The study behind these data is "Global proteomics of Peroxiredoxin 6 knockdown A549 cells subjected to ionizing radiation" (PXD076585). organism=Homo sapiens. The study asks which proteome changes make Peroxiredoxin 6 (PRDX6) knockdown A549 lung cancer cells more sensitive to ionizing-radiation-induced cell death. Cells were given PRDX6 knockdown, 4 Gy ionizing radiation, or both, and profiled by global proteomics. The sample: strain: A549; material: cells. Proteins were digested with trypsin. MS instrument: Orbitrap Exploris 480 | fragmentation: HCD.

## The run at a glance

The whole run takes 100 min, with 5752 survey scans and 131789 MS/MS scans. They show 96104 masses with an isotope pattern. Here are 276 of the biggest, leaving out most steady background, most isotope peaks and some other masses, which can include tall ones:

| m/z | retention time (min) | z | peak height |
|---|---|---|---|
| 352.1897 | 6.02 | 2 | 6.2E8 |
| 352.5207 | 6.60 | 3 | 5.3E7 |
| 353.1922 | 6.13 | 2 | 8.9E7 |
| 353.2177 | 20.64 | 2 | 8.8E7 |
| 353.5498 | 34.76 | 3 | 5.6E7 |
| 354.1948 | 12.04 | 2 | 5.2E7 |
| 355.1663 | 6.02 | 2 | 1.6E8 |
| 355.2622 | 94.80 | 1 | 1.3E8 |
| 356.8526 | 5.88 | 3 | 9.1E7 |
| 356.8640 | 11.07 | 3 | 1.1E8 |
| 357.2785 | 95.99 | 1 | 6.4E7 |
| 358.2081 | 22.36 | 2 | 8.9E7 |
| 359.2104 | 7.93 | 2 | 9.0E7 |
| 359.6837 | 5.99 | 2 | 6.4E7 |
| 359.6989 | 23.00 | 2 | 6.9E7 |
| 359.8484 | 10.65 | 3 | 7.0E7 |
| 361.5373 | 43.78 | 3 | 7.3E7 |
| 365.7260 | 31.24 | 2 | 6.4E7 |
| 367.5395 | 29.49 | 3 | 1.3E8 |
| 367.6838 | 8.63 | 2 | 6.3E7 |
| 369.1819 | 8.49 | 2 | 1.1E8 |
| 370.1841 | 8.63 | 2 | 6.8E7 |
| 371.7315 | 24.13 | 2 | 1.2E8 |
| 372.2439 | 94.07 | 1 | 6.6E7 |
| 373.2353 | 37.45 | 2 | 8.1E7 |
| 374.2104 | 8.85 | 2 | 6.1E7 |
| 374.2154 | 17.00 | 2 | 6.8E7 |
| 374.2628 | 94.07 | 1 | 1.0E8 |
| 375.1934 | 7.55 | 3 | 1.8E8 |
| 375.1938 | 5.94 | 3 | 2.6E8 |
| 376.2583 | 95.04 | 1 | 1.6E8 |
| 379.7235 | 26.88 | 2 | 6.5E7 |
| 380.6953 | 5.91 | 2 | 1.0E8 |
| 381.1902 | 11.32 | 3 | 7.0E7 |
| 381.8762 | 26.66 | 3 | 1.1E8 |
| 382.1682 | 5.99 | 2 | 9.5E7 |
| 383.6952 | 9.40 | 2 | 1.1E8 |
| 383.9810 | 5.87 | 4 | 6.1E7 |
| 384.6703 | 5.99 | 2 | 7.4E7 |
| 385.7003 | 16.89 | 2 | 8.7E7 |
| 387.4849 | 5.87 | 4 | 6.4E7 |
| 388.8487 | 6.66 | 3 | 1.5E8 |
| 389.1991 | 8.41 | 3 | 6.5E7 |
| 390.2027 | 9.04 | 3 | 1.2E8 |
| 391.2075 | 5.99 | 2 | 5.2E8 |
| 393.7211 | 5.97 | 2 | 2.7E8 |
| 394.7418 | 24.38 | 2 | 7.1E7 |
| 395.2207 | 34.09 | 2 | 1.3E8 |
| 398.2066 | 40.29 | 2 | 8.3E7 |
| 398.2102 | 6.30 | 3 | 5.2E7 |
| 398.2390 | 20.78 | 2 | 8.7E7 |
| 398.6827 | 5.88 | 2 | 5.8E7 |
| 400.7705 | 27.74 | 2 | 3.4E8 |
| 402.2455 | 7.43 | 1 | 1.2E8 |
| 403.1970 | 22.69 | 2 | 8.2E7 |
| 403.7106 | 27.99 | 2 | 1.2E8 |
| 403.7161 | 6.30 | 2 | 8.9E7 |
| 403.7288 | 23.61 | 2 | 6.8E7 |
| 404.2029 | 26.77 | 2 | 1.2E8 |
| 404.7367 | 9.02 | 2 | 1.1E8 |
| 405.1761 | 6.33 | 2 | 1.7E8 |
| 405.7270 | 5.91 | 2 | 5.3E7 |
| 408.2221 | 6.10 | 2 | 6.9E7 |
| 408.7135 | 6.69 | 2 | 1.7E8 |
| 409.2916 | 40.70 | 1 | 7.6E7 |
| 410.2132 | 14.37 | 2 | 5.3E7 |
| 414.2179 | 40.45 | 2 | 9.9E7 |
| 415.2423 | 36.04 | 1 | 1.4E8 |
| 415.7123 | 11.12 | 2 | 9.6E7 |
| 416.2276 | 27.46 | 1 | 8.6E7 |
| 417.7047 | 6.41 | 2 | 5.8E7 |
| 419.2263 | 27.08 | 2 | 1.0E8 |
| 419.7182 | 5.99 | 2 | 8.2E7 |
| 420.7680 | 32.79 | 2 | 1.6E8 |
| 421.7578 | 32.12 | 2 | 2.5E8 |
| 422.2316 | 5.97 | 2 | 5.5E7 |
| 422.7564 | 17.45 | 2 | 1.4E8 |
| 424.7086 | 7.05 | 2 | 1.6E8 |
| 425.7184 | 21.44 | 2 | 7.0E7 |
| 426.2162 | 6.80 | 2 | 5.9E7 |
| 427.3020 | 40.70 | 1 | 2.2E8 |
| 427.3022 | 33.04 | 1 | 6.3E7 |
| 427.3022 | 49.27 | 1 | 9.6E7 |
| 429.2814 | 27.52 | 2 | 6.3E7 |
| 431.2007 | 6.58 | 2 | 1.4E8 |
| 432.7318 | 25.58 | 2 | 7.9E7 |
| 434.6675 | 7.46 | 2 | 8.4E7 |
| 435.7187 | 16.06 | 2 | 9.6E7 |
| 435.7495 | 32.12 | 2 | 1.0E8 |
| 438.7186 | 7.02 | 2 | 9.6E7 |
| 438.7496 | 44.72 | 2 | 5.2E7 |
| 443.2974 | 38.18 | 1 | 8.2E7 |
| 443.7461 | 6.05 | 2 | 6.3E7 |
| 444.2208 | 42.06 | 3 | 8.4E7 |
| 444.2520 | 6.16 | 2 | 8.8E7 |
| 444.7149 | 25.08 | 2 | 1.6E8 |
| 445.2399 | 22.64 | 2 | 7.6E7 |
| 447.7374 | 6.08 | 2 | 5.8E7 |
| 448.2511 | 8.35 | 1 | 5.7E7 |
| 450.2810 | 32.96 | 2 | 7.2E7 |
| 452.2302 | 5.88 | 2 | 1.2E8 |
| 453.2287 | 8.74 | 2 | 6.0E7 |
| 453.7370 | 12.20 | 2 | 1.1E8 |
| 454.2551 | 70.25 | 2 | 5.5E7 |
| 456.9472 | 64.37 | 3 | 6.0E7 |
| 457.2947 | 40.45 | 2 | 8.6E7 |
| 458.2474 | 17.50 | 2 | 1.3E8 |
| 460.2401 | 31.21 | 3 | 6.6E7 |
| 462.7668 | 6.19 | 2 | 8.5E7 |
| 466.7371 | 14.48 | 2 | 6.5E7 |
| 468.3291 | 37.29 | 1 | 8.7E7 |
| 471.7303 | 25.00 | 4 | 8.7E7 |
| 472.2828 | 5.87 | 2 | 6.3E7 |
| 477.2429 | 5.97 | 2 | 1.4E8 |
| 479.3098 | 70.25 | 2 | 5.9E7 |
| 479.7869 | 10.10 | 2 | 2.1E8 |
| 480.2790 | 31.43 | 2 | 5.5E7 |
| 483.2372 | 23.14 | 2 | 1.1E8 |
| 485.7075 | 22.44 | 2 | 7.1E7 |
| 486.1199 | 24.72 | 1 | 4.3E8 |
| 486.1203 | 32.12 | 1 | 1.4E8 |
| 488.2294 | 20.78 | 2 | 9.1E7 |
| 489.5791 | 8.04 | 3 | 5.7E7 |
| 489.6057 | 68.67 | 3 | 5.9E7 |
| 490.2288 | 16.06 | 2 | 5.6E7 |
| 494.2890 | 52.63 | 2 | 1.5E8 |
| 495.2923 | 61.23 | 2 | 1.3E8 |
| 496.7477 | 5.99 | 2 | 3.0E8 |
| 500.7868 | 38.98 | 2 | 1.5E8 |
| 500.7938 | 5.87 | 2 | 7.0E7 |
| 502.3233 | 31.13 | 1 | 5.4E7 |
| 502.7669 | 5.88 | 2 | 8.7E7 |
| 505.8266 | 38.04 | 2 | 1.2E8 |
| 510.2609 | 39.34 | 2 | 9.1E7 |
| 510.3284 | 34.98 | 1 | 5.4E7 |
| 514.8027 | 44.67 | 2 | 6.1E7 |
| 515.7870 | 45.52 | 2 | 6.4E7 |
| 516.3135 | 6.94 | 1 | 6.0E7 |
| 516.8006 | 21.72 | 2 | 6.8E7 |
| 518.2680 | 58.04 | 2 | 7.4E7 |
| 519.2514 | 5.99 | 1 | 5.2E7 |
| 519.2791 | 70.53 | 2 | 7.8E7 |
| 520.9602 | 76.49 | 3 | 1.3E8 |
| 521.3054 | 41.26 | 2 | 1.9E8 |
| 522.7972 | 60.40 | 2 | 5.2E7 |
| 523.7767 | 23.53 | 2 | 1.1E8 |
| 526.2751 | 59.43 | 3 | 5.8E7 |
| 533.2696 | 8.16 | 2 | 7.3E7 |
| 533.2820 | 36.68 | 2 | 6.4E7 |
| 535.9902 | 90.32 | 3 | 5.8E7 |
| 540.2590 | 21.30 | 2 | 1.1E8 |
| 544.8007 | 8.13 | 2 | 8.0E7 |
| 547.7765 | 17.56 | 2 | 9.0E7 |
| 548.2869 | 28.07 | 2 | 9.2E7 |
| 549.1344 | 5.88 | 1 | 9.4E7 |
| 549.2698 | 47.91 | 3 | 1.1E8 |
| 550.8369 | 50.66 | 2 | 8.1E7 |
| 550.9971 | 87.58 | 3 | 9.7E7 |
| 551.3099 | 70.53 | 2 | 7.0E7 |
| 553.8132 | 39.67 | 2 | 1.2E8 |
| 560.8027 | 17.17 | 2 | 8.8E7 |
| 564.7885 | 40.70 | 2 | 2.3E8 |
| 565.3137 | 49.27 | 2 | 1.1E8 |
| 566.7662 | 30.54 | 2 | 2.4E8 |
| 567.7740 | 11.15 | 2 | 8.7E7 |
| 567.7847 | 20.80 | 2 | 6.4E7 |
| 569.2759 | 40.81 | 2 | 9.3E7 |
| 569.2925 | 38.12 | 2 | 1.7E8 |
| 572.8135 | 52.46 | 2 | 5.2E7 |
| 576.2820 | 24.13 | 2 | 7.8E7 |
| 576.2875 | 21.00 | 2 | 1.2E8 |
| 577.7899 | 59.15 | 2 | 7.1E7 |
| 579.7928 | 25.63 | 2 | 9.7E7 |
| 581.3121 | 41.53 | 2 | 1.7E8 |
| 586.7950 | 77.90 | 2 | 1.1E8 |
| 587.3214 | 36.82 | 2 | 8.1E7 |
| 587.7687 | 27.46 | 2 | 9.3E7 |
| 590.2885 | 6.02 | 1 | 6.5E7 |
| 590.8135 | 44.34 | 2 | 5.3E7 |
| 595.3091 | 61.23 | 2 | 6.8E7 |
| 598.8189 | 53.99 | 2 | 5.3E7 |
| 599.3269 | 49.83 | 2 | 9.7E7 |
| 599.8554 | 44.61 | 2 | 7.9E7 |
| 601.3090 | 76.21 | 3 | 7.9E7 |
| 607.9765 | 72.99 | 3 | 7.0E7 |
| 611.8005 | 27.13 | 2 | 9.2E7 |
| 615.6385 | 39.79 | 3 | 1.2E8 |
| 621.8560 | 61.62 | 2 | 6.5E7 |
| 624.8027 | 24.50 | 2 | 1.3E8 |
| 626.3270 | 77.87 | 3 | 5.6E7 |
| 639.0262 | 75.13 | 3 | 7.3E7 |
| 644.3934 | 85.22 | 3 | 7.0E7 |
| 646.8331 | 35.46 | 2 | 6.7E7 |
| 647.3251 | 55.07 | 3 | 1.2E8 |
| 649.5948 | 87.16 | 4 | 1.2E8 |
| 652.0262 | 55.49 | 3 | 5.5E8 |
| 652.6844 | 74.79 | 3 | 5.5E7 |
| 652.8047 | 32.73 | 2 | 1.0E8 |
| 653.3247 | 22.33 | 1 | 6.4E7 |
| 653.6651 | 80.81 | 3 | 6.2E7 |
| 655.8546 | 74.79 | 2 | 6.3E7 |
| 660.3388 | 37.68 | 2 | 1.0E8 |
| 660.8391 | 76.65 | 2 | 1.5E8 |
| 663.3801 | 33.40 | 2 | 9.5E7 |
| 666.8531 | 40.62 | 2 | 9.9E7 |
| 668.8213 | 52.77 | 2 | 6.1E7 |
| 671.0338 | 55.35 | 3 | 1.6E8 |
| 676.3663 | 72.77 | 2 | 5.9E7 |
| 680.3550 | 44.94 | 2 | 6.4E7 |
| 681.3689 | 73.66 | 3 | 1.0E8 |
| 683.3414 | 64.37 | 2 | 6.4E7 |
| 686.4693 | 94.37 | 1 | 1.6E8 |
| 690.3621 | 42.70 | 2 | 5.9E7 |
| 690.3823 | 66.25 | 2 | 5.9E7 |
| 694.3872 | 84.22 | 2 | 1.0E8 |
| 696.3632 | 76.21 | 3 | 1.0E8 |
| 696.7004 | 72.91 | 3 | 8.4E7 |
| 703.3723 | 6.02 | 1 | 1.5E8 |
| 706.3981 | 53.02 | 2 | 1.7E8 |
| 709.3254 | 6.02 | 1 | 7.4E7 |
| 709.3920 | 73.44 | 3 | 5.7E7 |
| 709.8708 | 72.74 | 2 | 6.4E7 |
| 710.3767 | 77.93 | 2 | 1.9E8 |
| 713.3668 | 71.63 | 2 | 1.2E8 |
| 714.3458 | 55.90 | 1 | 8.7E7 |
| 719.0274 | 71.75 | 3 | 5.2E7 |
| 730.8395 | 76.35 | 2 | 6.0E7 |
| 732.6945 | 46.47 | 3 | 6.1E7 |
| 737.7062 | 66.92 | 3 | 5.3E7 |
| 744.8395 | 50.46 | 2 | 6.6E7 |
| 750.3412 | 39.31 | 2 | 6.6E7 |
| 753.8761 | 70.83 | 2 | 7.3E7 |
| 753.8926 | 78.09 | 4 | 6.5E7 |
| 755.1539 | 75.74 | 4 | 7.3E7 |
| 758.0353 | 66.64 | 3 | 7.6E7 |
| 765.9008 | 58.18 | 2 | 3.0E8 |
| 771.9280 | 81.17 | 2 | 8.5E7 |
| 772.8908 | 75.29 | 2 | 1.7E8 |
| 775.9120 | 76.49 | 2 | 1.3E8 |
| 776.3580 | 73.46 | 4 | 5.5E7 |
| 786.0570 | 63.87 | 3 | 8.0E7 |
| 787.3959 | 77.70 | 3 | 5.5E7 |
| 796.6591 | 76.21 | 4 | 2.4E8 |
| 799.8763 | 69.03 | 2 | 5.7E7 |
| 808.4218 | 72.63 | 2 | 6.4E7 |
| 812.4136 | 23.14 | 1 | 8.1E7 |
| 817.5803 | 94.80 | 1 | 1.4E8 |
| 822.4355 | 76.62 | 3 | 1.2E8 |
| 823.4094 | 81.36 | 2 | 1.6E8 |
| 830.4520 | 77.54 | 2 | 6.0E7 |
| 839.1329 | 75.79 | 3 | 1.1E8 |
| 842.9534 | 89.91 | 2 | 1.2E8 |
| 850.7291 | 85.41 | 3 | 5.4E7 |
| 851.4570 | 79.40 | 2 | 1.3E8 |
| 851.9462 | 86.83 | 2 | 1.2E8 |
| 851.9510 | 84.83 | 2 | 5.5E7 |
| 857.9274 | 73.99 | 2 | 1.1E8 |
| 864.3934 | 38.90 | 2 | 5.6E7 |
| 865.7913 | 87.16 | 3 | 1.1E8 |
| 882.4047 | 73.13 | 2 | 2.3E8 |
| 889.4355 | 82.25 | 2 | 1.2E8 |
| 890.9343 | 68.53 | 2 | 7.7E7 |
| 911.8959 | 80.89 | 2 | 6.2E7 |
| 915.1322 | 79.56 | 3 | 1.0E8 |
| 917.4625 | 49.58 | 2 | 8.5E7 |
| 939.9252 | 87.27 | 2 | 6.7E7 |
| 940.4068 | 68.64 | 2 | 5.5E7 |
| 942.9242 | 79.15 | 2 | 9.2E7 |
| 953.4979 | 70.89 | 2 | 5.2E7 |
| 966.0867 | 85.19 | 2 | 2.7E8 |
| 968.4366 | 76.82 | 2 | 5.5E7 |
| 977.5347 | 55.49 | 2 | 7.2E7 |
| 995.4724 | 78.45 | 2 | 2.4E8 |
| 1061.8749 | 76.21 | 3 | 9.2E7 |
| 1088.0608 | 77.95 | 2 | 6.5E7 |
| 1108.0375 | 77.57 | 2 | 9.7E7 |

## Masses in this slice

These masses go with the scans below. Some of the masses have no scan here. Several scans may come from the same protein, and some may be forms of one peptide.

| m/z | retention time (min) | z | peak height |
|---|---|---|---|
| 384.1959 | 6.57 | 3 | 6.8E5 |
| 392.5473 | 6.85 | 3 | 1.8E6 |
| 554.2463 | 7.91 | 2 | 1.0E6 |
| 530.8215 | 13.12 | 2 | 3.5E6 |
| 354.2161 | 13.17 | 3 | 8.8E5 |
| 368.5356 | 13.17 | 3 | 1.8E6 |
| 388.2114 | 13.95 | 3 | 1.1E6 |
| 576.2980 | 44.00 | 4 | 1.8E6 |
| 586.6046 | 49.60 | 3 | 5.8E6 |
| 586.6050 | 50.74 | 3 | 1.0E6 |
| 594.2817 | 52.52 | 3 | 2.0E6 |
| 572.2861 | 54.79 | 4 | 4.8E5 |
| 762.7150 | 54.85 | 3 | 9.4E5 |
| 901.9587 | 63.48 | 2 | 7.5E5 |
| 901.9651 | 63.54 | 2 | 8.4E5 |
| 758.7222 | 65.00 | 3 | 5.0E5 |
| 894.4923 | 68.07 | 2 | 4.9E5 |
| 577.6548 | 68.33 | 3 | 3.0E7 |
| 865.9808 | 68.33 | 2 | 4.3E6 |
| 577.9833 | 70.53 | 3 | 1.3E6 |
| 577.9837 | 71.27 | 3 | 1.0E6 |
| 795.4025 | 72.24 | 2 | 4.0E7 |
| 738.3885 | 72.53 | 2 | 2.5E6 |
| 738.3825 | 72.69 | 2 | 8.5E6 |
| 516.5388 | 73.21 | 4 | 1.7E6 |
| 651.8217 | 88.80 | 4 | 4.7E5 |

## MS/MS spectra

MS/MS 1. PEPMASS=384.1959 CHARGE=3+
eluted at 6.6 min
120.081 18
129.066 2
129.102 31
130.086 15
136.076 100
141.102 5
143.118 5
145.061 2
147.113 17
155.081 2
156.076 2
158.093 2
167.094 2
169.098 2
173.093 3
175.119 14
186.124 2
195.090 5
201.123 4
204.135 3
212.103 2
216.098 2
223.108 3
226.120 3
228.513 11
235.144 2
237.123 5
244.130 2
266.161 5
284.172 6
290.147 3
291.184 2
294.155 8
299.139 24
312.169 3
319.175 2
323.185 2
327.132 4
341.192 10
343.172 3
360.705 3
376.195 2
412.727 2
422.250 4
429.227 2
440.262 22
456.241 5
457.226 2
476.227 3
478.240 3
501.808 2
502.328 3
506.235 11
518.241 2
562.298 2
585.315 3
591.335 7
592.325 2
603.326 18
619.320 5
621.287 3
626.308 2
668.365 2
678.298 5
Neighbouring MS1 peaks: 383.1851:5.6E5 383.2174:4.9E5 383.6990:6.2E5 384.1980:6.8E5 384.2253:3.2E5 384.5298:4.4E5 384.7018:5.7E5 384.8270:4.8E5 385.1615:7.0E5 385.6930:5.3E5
Potential peptides:
  KDDFLGAAEGK (95%)
Fragment ions:
147.113: y1+
204.135: y2+
167.094: y3++
323.185: y7++
244.130: b2+
506.235: b4+
619.320: b5+
129.102: y1-H2O+
130.086: y1-NH3+
186.124: y2-H2O+
226.120: b2-H2O+
120.081: immonium F

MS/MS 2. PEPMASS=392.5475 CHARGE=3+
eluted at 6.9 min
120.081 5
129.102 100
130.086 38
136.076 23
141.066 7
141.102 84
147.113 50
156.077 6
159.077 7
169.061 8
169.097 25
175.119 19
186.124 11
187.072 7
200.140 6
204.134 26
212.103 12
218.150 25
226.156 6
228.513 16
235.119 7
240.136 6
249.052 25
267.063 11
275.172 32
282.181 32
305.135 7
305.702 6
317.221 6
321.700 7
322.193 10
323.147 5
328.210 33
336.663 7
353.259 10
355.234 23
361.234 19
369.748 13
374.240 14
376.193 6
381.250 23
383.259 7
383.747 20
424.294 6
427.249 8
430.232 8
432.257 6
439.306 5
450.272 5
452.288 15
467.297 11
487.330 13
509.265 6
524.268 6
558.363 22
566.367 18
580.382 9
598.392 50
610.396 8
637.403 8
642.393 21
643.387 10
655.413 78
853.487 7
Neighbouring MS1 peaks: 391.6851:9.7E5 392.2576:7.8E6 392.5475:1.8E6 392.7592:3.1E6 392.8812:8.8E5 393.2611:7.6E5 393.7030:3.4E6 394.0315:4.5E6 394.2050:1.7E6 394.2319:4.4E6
Potential peptides:
  GQHPNPLREK (90%)
Fragment ions:
147.113: y1+
432.257: y3+
642.393: y5+
321.700: y5++
853.487: y7+
427.249: y7++
323.147: b3+
129.102: y1-H2O+
130.086: y1-NH3+
169.061: b2-NH3+
305.135: b3-H2O+

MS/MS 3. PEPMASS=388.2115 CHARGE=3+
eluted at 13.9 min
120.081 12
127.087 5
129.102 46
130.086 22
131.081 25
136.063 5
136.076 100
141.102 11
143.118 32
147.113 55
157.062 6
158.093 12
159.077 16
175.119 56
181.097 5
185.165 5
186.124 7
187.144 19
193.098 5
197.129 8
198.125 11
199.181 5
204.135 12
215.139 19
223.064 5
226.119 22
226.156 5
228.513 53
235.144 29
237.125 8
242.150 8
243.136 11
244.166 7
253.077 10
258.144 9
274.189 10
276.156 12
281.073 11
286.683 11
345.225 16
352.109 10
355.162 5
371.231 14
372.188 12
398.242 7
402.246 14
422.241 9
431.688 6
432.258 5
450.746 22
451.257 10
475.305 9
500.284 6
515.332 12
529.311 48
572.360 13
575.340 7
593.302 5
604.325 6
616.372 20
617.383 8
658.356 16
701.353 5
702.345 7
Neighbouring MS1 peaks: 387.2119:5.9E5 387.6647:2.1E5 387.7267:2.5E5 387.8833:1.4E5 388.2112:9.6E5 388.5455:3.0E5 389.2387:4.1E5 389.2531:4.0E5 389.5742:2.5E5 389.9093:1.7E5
Potential peptides:
  YVGK[Carbamidomethyl]EPSGLR (70%)
Fragment ions:
175.119: y1+
345.225: y3+
432.258: y4+
529.311: y5+
658.356: y6+
422.241: y7++
450.746: y8++
500.284: y9++
158.093: y1-NH3+
235.144: a2+
258.144: internal-SGL
372.188: internal-GK[Carbamidomethyl]E
136.076: immonium Y

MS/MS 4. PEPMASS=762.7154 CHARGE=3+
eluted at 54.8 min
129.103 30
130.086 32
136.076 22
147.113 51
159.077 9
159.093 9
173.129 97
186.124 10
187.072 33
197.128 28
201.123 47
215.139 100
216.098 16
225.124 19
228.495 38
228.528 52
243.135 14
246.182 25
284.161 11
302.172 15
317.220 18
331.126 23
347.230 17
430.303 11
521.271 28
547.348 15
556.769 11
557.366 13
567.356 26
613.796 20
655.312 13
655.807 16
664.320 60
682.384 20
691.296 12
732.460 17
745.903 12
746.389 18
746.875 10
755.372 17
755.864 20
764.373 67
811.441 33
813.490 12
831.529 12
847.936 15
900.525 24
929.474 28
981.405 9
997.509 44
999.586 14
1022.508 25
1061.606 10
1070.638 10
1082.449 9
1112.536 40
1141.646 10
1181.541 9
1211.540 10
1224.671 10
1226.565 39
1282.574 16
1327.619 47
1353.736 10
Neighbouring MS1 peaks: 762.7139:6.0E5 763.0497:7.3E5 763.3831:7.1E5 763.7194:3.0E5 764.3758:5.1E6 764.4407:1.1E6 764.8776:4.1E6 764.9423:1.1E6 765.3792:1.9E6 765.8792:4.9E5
Potential peptides:
  ELGEYGFHEYTEVK[Carbamidomethyl]TVTVK (90%)
Fragment ions:
147.113: y1+
246.182: y2+
347.230: y3+
547.348: y5+
732.460: y6+
831.529: y7+
1061.606: y9+
1224.671: y10+
1353.736: y11+
745.903: y12++
847.936: y14++
929.474: y15++
1022.508: y17++
243.135: b2+
129.103: y1-H2O+
130.086: y1-NH3+
225.124: b2-H2O+
215.139: a2+
284.161: internal-TVT-H2O
302.172: internal-TVT
136.076: immonium Y

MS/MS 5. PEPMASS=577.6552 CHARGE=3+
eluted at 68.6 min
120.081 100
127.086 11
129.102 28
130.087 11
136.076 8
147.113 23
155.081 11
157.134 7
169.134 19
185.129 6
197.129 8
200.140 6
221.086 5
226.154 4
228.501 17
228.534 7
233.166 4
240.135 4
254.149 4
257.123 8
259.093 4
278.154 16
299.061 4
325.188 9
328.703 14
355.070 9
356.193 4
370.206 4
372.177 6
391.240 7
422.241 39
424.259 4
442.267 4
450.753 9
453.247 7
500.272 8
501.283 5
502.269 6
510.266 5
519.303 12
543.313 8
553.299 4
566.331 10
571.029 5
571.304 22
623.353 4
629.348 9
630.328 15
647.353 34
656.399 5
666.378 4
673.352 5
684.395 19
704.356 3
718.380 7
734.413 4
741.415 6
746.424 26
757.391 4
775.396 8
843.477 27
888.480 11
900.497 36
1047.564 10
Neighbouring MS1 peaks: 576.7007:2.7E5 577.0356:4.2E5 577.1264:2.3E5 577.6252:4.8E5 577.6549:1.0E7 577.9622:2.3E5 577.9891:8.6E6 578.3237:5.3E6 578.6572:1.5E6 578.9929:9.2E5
Potential peptides:
  IAKEEIFGPVQQIMK (99%)
Fragment ions:
147.113: y1+
278.154: y2+
391.240: y3+
519.303: y4+
647.353: y5+
746.424: y6+
843.477: y7+
422.241: y7++
900.497: y8+
450.753: y8++
1047.564: y9+
185.129: b2+
442.267: b4+
571.304: b5+
684.395: b6+
888.480: b8+
129.102: y1-H2O+
130.087: y1-NH3+
501.283: y4-H2O+
502.269: y4-NH3+
630.328: y5-NH3+
424.259: b4-H2O+
553.299: b5-H2O+
666.378: b6-H2O+
157.134: a2+
543.313: a5+
656.399: a6+
127.086: internal-GP-CO
155.081: internal-GP
169.134: internal-PV-CO
197.129: internal-PV
200.140: internal-AK
254.149: internal-GPV
257.123: internal-QQ
259.093: internal-EE
325.188: internal-PVQ
356.193: internal-VQQ
370.206: internal-QQI
372.177: internal-EEI
453.247: internal-PVQQ
500.272: internal-KEEI
566.331: internal-PVQQI
120.081: immonium F

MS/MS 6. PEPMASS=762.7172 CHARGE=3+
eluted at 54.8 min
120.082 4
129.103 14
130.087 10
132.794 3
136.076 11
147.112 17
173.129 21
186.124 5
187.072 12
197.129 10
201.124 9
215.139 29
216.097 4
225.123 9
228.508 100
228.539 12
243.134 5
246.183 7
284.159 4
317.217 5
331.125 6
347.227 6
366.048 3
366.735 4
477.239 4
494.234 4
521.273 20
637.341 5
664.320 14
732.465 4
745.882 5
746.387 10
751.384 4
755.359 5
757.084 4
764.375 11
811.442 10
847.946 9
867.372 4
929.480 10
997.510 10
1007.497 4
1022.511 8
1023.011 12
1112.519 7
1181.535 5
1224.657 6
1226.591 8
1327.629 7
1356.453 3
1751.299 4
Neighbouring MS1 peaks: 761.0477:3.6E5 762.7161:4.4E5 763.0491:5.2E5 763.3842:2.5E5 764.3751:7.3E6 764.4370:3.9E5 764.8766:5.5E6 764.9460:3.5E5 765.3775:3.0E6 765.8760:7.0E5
Potential peptides:
  ELGEYGFHEYTEVK[Carbamidomethyl]TVTVK (40%)
Fragment ions:
147.112: y1+
246.183: y2+
347.227: y3+
732.465: y6+
366.735: y6++
847.946: y14++
929.480: y15++
1022.511: y17++
243.134: b2+
129.103: y1-H2O+
130.087: y1-NH3+
225.123: b2-H2O+
215.139: a2+
120.082: immonium F
136.076: immonium Y
1023.011: y17++ iso1

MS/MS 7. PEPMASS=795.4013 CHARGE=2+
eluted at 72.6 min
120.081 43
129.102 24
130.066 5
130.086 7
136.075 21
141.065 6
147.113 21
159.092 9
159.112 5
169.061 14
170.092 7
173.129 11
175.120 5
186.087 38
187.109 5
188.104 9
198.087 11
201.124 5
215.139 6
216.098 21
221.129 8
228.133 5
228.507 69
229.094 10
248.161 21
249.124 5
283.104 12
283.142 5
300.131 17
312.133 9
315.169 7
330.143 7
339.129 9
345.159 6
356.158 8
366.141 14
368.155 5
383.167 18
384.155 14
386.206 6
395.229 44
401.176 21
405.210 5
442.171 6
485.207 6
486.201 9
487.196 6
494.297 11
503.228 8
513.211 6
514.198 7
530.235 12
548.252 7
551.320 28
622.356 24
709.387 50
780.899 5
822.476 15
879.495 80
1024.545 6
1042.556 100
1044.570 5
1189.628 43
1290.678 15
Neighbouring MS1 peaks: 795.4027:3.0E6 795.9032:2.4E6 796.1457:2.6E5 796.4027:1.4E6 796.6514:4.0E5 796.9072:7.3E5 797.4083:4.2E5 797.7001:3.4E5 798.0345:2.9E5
Potential peptides:
  ANNTFYGLSAGVFTK (99%)
Fragment ions:
147.113: y1+
248.161: y2+
395.229: y3+
494.297: y4+
551.320: y5+
622.356: y6+
709.387: y7+
822.476: y8+
879.495: y9+
1042.556: y10+
1189.628: y11+
1290.678: y12+
186.087: b2+
300.131: b3+
401.176: b4+
548.252: b5+
129.102: y1-H2O+
130.086: y1-NH3+
1024.545: y10-H2O+
169.061: b2-NH3+
283.104: b3-NH3+
383.167: b4-H2O+
384.155: b4-NH3+
530.235: b5-H2O+
173.129: internal-LS-CO
188.104: internal-NT-CO
198.087: internal-NT-H2O
201.124: internal-LS
216.098: internal-NT
221.129: internal-TF-CO
228.133: internal-AGV
229.094: internal-NN
249.124: internal-TF
312.133: internal-NNT-H2O
315.169: internal-SAGV
330.143: internal-NNT
120.081: immonium F
136.075: immonium Y

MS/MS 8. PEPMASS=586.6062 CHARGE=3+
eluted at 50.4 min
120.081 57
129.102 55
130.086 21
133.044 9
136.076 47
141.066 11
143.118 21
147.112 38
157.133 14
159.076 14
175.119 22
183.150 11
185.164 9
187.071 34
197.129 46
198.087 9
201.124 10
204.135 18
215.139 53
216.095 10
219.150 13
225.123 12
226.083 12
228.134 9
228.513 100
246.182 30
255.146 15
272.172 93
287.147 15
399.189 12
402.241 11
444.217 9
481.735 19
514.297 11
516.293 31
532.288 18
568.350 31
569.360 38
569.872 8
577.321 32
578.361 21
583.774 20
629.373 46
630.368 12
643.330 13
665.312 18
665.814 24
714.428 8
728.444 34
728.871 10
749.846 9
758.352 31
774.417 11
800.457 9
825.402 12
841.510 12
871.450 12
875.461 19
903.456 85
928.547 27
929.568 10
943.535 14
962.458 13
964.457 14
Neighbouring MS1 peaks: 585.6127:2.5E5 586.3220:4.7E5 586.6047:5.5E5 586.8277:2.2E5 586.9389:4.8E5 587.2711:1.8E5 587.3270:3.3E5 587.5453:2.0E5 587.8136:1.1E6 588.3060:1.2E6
Potential peptides:
  ELGEYGFHEYTE[Carbamidomethyl]VK (35%)
  ELGEYGFHE[Carbamidomethyl]YTEVK (35%)
These differ only in where the modification sits.
Fragment ions (top candidate):
147.112: y1+
246.182: y2+
825.402: y6+
962.458: y7+
481.735: y7++
583.774: y9++
665.312: y10++
758.352: y12++
129.102: y1-H2O+
130.086: y1-NH3+
225.123: b2-H2O+
215.139: a2+
120.081: immonium F
136.076: immonium Y
665.814: y10++ iso1

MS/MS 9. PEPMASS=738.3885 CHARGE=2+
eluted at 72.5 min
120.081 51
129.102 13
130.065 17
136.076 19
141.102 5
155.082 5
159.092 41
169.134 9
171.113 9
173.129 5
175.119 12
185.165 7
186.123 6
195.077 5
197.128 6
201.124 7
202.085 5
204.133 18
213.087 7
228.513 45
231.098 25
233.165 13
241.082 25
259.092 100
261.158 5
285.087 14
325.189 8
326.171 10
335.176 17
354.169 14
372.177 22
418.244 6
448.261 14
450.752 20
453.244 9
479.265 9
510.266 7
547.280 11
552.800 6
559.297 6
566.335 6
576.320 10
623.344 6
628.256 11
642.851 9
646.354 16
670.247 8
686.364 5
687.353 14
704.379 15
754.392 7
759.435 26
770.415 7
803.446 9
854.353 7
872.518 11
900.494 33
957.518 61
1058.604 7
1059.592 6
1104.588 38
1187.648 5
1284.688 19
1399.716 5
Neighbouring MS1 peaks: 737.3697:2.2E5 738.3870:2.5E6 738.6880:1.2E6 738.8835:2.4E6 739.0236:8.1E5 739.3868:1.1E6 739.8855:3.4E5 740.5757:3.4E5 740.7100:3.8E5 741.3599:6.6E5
Potential peptides:
  EEIFGPVQQIMK[Carbamidomethyl] (30%)
  EEIFGPVQQIM[Carbamidomethyl]K (10%)
These differ only in where the modification sits.
Fragment ions (top candidate):
204.133: y1+
335.176: y2+
448.261: y3+
576.320: y4+
704.379: y5+
803.446: y6+
900.494: y7+
450.752: y7++
957.518: y8+
479.265: y8++
1104.588: y9+
552.800: y9++
259.092: b2+
372.177: b3+
186.123: y1-H2O+
559.297: y4-NH3+
687.353: y5-NH3+
241.082: b2-H2O+
354.169: b3-H2O+
231.098: a2+
155.082: internal-GP
169.134: internal-PV-CO
197.128: internal-PV
233.165: internal-IF-CO
261.158: internal-IF
325.189: internal-PVQ
453.244: internal-PVQQ
566.335: internal-PVQQI
120.081: immonium F

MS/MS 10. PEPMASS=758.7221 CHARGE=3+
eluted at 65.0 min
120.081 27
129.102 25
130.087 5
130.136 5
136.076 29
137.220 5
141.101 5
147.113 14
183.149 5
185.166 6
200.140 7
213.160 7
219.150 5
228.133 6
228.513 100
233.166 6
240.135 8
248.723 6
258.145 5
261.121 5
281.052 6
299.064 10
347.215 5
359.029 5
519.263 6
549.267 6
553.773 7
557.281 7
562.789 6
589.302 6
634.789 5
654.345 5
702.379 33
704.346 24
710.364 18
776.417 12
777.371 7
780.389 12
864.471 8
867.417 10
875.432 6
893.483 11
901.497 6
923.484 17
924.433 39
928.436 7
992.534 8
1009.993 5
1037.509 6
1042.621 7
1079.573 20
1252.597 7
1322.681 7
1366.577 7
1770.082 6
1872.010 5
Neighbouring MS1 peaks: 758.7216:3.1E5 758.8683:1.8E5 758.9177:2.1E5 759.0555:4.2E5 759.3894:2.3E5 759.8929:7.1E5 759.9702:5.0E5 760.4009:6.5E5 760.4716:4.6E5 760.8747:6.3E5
Potential peptides:
  RANNTFYGLSAGVFTK[Carbamidomethyl]DIDK (40%)
  RANNTFYGLSAGVFTKD[Carbamidomethyl]IDK (15%)
  RANNTFYGLSAGVFTKDID[Carbamidomethyl]K (15%)
These differ only in where the modification sits.
Fragment ions (top candidate):
147.113: y1+
776.417: y6+
923.484: y7+
1079.573: y9+
557.281: b5+
704.346: b6+
867.417: b7+
924.433: b8+
1037.509: b9+
519.263: b9++
1252.597: b12+
129.102: y1-H2O+
130.087: y1-NH3+
553.773: b10-H2O++
228.133: internal-AGV
240.135: internal-GLS-H2O
258.145: internal-GLS
549.267: internal-FTK[Carbamidomethyl]D
120.081: immonium F
136.076: immonium Y

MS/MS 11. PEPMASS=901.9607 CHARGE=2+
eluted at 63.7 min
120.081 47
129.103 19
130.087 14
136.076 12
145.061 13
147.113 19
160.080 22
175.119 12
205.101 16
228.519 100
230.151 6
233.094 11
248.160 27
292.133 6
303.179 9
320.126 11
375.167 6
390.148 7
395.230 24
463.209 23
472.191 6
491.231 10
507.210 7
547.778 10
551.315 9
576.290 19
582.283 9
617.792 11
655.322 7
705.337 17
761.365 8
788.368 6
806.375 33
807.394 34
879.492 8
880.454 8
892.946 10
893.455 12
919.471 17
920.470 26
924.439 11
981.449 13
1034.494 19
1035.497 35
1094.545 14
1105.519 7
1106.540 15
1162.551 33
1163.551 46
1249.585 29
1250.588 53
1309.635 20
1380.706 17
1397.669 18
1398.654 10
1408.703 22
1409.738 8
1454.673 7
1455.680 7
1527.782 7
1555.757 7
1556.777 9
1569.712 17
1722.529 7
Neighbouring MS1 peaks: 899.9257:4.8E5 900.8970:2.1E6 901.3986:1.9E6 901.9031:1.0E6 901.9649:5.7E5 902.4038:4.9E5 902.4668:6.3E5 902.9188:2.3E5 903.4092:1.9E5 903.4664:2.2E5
Potential peptides: unidentified

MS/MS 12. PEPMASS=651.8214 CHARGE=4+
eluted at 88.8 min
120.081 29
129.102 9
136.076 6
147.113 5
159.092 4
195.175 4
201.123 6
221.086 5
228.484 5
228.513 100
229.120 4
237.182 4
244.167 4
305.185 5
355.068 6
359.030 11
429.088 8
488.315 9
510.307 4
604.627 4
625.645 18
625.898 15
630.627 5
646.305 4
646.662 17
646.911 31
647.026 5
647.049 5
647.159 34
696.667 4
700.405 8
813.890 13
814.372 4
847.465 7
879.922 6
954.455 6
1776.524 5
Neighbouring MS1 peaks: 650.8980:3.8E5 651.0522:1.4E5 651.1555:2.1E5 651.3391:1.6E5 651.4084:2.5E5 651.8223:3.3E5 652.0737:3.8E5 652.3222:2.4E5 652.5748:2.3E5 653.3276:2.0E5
Potential peptides:
  KFVIPDFMSFTSHIDELYESAK (90%)
Fragment ions:
147.113: y1+
305.185: y3+
954.455: y8+
646.305: y11++
813.890: y14++
488.315: b4+
700.405: b6+
847.465: b7+
129.102: y1-H2O+
201.123: y2-NH3+
120.081: immonium F
136.076: immonium Y

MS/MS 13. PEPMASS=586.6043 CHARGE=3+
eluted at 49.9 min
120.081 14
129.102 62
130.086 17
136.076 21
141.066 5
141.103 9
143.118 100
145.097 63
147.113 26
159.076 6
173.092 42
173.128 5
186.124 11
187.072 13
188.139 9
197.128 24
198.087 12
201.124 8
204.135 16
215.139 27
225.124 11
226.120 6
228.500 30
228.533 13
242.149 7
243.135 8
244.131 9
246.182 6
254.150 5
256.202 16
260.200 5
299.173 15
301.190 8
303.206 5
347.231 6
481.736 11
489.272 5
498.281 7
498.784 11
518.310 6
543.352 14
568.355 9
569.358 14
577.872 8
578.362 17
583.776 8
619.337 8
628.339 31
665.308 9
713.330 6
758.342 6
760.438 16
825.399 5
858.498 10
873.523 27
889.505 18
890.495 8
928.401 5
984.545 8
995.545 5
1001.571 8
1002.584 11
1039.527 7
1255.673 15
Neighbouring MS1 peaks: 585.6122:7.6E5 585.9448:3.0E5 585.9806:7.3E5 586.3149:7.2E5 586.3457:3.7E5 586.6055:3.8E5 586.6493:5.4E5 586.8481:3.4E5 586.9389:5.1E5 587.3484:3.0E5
Potential peptides:
  ELGEYGFHEYTE[Carbamidomethyl]VK (35%)
  ELGEYGFHE[Carbamidomethyl]YTEVK (35%)
These differ only in where the modification sits.
Fragment ions (top candidate):
147.113: y1+
246.182: y2+
825.399: y6+
481.736: y7++
583.776: y9++
665.308: y10++
758.342: y12++
243.135: b2+
129.102: y1-H2O+
130.086: y1-NH3+
225.124: b2-H2O+
215.139: a2+
120.081: immonium F
136.076: immonium Y

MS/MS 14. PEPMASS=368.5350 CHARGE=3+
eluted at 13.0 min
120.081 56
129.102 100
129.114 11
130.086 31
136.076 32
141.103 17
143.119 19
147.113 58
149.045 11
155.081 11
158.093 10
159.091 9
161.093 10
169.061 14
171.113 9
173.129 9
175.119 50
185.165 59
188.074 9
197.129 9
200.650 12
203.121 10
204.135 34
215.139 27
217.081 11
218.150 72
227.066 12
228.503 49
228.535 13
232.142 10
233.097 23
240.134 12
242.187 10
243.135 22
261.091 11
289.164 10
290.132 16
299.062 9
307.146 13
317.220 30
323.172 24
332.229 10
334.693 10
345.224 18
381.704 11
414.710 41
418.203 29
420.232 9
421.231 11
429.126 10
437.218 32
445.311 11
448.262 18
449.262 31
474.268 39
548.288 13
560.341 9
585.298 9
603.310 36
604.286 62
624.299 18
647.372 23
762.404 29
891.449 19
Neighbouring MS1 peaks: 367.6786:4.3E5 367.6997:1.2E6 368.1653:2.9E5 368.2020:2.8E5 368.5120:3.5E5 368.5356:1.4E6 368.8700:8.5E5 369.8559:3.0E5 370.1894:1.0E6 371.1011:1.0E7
Potential peptides:
  VLEDSDLK[Carbamidomethyl]K (75%)
Fragment ions:
147.113: y1+
332.229: y2+
445.311: y3+
560.341: y4+
647.372: y5+
762.404: y6+
381.704: y6++
891.449: y7+
129.102: y1-H2O+
130.086: y1-NH3+
437.218: y7-H2O++
185.165: a2+

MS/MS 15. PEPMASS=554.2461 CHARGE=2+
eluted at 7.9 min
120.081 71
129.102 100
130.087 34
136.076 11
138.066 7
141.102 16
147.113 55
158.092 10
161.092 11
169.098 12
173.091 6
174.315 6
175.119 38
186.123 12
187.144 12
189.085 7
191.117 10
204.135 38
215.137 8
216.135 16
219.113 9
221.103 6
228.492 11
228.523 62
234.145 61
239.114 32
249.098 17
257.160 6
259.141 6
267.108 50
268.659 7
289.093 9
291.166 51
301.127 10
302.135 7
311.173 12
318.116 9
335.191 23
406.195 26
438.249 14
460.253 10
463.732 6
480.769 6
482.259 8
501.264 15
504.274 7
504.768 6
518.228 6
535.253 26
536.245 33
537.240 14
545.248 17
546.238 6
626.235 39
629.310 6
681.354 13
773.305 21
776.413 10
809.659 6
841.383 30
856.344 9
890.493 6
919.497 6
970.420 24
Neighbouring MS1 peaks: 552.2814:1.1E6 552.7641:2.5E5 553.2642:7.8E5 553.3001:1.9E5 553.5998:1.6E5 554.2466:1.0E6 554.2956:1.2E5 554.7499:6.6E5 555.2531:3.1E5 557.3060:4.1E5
Potential peptides:
  HEC[Carbamidomethyl]GAAFTSK (99%)
Fragment ions:
147.113: y1+
234.145: y2+
335.191: y3+
482.259: y4+
681.354: y7+
841.383: y8+
970.420: y9+
267.108: b2+
626.235: b6+
773.305: b7+
129.102: y1-H2O+
130.087: y1-NH3+
216.135: y2-H2O+
249.098: b2-H2O+
856.344: b8-H2O+
239.114: a2+
545.248: parent-H2O++
161.092: internal-TS-CO
189.085: internal-TS
191.117: internal-AF-CO
219.113: internal-AF
120.081: immonium F

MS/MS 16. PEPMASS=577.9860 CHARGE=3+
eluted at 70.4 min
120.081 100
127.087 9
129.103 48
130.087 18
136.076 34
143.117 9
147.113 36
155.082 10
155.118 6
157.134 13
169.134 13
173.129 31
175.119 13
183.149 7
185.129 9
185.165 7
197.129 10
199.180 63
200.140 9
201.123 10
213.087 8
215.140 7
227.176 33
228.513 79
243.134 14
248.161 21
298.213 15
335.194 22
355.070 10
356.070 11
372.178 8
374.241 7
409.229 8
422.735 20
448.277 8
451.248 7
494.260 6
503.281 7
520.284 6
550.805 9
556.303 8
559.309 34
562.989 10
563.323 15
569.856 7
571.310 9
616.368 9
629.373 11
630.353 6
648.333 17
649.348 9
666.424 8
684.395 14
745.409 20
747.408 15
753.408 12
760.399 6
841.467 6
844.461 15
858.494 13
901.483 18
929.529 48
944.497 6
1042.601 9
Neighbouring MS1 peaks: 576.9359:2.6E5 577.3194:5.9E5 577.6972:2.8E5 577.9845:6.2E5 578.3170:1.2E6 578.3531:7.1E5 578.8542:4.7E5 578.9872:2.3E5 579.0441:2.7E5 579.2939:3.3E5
Relative to scan 5, this peptide measures about 0.99 Da heavier. Shared peaks include that scan's b2+, b5+, b6+ and y1+. Moved by the same mass, divided by the ion's charge: scan 5's y4+ to 520.284, y6+ to 747.408, y7+ to 844.461, y7++ to 422.735, y8+ to 901.483.
Potential peptides:
  IAKEEIFGPVQQ[Deamidated]IMK (85%)
  IAKEEIFGPVQ[Deamidated]QIMK (10%)
These differ only in where the modification sits.
Fragment ions (top candidate):
147.113: y1+
520.284: y4+
747.408: y6+
844.461: y7+
422.735: y7++
901.483: y8+
451.248: y8++
185.129: b2+
571.310: b5+
684.395: b6+
129.103: y1-H2O+
130.087: y1-NH3+
157.134: a2+
372.178: internal-EEI
120.081: immonium F

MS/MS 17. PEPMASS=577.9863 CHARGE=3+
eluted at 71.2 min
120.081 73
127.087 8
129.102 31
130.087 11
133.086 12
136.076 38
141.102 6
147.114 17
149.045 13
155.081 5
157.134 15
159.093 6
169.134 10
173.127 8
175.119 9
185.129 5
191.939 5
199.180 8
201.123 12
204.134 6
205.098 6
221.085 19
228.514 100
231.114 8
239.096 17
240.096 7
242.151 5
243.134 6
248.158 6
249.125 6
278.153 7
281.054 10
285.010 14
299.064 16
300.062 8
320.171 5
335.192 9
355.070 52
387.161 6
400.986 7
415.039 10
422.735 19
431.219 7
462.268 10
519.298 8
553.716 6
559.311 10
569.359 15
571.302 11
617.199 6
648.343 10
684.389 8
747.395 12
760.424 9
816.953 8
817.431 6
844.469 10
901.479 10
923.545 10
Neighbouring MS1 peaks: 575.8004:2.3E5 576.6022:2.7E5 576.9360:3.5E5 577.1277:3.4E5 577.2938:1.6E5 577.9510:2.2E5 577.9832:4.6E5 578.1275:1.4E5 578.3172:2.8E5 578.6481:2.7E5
Same precursor as scan 16. A modification may sit on another residue here, which would move the fragments between the two sites. The peaks in common include scan 16's b2+, b5+, b6+, y1+, y6+, y7+, y7++ and y8+.
Potential peptides:
  IAKEEIFGPVQ[Deamidated]QIMK (95%)
  IAKEEIFGPVQQ[Deamidated]IMK (5%)
These differ only in where the modification sits.
Fragment ions (top candidate):
147.114: y1+
278.153: y2+
519.298: y4+
648.343: y5+
747.395: y6+
844.469: y7+
422.735: y7++
901.479: y8+
185.129: b2+
571.302: b5+
684.389: b6+
129.102: y1-H2O+
130.087: y1-NH3+
157.134: a2+
120.081: immonium F

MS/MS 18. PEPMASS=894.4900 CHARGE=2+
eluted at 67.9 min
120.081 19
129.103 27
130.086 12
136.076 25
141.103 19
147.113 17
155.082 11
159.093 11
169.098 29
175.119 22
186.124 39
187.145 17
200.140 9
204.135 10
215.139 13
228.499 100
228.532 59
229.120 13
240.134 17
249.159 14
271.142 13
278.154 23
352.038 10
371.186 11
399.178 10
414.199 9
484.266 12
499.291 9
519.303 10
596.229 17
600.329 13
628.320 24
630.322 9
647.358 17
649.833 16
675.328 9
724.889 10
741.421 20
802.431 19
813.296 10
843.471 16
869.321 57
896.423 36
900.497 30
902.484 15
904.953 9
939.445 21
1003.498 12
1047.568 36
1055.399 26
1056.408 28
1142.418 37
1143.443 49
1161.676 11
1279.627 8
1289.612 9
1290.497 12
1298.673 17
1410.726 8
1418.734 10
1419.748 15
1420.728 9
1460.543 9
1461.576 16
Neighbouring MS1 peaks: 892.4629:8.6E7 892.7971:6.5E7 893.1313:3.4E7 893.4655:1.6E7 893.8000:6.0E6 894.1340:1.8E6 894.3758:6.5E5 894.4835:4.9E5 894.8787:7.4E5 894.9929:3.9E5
Compared with scan 5, this peptide measures about 57.02 Da heavier. Shared peaks include scan 5's y1+, y2+, y4+, y5+, y7+, y8+ and y9+. Shifted by that mass: that scan's b4+ to 499.291, b5+ to 628.320, b6+ to 741.421.
Potential peptides:
  IAK[Carbamidomethyl]EEIFGPVQQIMK (70%)
Fragment ions:
147.113: y1+
278.154: y2+
519.303: y4+
647.358: y5+
843.471: y7+
900.497: y8+
1047.568: y9+
1418.734: y12+
802.431: y13++
499.291: b4+
628.320: b5+
741.421: b6+
129.103: y1-H2O+
130.086: y1-NH3+
630.322: y5-NH3+
120.081: immonium F
1419.748: y12+ iso1

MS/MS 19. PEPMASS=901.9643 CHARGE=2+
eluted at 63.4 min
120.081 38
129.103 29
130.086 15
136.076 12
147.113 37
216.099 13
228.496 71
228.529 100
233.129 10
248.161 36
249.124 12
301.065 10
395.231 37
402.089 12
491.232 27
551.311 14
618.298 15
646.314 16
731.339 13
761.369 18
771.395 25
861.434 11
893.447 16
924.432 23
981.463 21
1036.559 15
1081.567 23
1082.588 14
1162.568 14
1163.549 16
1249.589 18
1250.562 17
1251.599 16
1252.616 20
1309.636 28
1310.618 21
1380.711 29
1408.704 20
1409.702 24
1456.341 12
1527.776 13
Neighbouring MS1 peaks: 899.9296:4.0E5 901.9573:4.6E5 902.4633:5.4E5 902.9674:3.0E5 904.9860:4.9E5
Potential peptides: no reliable match

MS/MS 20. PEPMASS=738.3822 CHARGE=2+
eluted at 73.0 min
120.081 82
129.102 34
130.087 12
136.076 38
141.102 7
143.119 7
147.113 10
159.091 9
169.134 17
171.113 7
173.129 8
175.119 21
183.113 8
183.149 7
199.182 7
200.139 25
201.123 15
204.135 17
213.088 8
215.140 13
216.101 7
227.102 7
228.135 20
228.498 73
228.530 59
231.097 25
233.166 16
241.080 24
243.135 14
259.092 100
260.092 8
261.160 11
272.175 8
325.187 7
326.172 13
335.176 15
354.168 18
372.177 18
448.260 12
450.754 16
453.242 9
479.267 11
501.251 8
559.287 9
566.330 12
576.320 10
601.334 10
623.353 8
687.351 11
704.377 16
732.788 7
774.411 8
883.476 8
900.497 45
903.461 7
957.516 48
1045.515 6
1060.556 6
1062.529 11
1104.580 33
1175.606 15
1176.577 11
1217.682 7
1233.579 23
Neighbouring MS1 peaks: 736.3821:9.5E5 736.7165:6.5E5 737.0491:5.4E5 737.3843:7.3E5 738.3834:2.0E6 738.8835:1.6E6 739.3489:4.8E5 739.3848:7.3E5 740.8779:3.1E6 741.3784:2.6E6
Potential peptides:
  EEIFGPVQQIM[Carbamidomethyl]K (75%)
Fragment ions:
147.113: y1+
335.176: y2+
448.260: y3+
576.320: y4+
704.377: y5+
900.497: y7+
450.754: y7++
957.516: y8+
479.267: y8++
1104.580: y9+
1217.682: y10+
259.092: b2+
372.177: b3+
129.102: y1-H2O+
130.087: y1-NH3+
559.287: y4-NH3+
687.351: y5-NH3+
883.476: y7-NH3+
241.080: b2-H2O+
354.168: b3-H2O+
231.097: a2+
200.139: internal-VQ-CO
215.140: internal-EI-CO
228.135: internal-VQ
233.166: internal-IF-CO
243.135: internal-EI
261.160: internal-IF
325.187: internal-PVQ
566.330: internal-PVQQI
120.081: immonium F

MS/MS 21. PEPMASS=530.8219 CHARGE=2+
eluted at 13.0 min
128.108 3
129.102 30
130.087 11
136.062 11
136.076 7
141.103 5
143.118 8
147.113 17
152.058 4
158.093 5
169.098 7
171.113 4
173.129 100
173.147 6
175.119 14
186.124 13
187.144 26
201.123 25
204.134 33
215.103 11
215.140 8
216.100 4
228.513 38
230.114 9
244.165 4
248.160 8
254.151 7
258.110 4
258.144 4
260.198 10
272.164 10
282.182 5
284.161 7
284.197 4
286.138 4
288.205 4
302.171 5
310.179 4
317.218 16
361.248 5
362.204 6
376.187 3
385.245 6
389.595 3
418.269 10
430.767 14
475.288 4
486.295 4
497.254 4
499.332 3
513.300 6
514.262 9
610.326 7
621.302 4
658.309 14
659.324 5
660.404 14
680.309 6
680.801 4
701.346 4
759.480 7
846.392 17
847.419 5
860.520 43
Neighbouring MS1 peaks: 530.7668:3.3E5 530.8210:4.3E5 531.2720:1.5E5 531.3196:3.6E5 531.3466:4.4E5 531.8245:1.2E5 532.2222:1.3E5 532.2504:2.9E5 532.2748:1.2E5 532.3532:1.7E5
Potential peptides:
  TVTVK[Carbamidomethyl]ISQK (90%)
Fragment ions:
147.113: y1+
362.204: y3+
475.288: y4+
660.404: y5+
759.480: y6+
860.520: y7+
430.767: y7++
201.123: b2+
302.171: b3+
129.102: y1-H2O+
130.087: y1-NH3+
258.144: y2-NH3+
284.161: b3-H2O+
173.129: a2+

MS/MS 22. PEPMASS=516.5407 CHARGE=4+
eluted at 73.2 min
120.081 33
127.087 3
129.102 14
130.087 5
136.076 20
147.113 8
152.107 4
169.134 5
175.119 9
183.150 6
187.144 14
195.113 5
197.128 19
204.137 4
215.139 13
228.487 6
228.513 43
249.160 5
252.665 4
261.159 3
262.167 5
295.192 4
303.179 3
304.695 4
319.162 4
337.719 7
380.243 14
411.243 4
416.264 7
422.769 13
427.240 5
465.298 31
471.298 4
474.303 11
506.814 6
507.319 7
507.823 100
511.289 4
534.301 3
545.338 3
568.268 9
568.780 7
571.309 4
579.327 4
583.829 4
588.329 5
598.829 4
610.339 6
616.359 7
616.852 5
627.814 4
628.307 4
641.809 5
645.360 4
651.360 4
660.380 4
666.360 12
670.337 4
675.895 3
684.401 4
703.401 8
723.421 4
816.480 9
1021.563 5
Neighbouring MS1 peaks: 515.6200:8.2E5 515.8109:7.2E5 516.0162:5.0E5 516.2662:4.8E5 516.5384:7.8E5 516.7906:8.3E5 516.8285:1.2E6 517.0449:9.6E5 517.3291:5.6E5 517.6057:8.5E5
Potential peptides:
  IAKEEIFGPVQQIMK[Carbamidomethyl]FK (20%)
  IAKEEIFGPVQQIM[Carbamidomethyl]KFK (20%)
These differ only in where the modification sits.
Fragment ions (top candidate):
147.113: y1+
610.339: y4+
723.421: y5+
588.329: y9++
616.852: y10++
571.309: b5+
684.401: b6+
129.102: y1-H2O+
130.087: y1-NH3+
534.301: b10-NH3++
120.081: immonium F

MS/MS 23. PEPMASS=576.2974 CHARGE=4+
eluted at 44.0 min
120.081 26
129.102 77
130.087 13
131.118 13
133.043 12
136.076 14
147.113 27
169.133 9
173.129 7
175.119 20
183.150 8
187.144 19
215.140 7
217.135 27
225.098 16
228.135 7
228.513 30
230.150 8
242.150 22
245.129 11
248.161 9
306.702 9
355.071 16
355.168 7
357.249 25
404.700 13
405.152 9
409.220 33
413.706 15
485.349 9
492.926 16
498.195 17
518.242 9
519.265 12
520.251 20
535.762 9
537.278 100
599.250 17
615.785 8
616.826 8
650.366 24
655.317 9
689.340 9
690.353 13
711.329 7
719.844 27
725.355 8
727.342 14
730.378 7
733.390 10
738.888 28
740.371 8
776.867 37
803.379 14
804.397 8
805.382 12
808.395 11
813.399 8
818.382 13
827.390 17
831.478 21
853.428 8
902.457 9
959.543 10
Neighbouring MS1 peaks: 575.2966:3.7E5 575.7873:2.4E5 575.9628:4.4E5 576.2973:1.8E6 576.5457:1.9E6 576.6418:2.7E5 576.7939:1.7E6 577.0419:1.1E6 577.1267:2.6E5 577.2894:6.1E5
Potential peptides:
  HSTGDTKVPFC[Carbamidomethyl]LQSC[Carbamidomethyl]VKPLK (99%)
Fragment ions:
147.113: y1+
357.249: y3+
485.349: y4+
831.478: y7+
959.543: y8+
616.826: y10++
690.353: y11++
738.888: y12++
492.926: y12+++
225.098: b2+
498.195: b5+
599.250: b6+
727.342: b7+
413.706: b8++
535.762: b10++
615.785: b11++
520.251: b14+++
129.102: y1-H2O+
130.087: y1-NH3+
730.378: y12-NH3++
355.168: b7-H2O++
808.395: b8-H2O+
404.700: b8-H2O++
518.242: internal-PFC[Carbamidomethyl]L
120.081: immonium F
133.043: immonium C(cam)

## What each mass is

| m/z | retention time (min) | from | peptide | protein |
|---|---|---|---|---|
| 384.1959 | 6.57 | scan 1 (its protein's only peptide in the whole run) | KDDFLGAAEGK | CDCA2 (rests on one peptide) |
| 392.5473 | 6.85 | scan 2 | GQHPNPLREK | PAFAH1B3 |
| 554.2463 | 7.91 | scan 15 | HEC[Carbamidomethyl]GAAFTSK | CUL4A (or a close relative) |
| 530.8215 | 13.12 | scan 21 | TVTVK[Carbamidomethyl]ISQK | ALDH1A1 |
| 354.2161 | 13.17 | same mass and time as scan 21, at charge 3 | TVTVK[Carbamidomethyl]ISQK | ALDH1A1 |
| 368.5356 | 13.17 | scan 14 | VLEDSDLK[Carbamidomethyl]K (uncertain) | HSPA5, if the peptide is right |
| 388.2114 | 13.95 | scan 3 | YVGK[Carbamidomethyl]EPSGLR (uncertain) | GLS, if the peptide is right |
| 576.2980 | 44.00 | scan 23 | HSTGDTKVPFC[Carbamidomethyl]LQSC[Carbamidomethyl]VKPLK | GLS |
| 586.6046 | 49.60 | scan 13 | ELGEYGFHEYTE[Carbamidomethyl]VK (only a guess) | ALDH1A1, if the peptide is right |
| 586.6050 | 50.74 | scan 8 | ELGEYGFHEYTE[Carbamidomethyl]VK (only a guess) | ALDH1A1, if the peptide is right |
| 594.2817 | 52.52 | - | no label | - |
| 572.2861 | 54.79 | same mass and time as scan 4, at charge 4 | ELGEYGFHEYTEVK[Carbamidomethyl]TVTVK | ALDH1A1 |
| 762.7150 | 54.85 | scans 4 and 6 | ELGEYGFHEYTEVK[Carbamidomethyl]TVTVK | ALDH1A1 |
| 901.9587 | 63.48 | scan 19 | no label | - |
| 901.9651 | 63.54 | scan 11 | no label | - |
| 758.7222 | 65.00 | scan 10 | RANNTFYGLSAGVFTK[Carbamidomethyl]DIDK (only a guess) | ALDH1A1, if the peptide is right |
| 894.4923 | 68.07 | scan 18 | IAK[Carbamidomethyl]EEIFGPVQQIMK (uncertain) | ALDH1A1, if the peptide is right |
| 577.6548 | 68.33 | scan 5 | IAKEEIFGPVQQIMK | ALDH1A1 |
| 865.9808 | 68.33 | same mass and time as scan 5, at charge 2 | IAKEEIFGPVQQIMK | ALDH1A1 |
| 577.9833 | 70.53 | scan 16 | IAKEEIFGPVQQ[Deamidated]IMK (site uncertain) | ALDH1A1 |
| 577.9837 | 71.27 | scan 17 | IAKEEIFGPVQ[Deamidated]QIMK (site uncertain) | ALDH1A1 |
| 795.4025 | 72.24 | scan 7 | ANNTFYGLSAGVFTK | ALDH1A1 |
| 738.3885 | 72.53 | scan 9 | EEIFGPVQQIMK[Carbamidomethyl] (only a guess) | ALDH1A1, if the peptide is right |
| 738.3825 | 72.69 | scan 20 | EEIFGPVQQIM[Carbamidomethyl]K (uncertain) | ALDH1A1, if the peptide is right |
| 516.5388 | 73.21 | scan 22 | IAKEEIFGPVQQIMK[Carbamidomethyl]FK (only a guess) | ALDH1A1, if the peptide is right |
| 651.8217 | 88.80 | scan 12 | KFVIPDFMSFTSHIDELYESAK | GLS |

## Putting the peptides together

- Scans 4, 5, 7, 16, 17 and 21: 4 peptides of Aldehyde dehydrogenase 1A1 (ALDH1A1, P00352). These scans cover residues 396-410, 421-435 and 477-499 of its 501 residues. Scans 6, 8, 9, 10, 13, 18, 20 and 22 may belong here too.
- Scans 12 and 23: 2 peptides of Glutaminase kidney isoform, mitochondrial (GLS, O94925). These scans cover residues 218-239 and 273-292 of its 669 residues. Scan 3 may belong here too.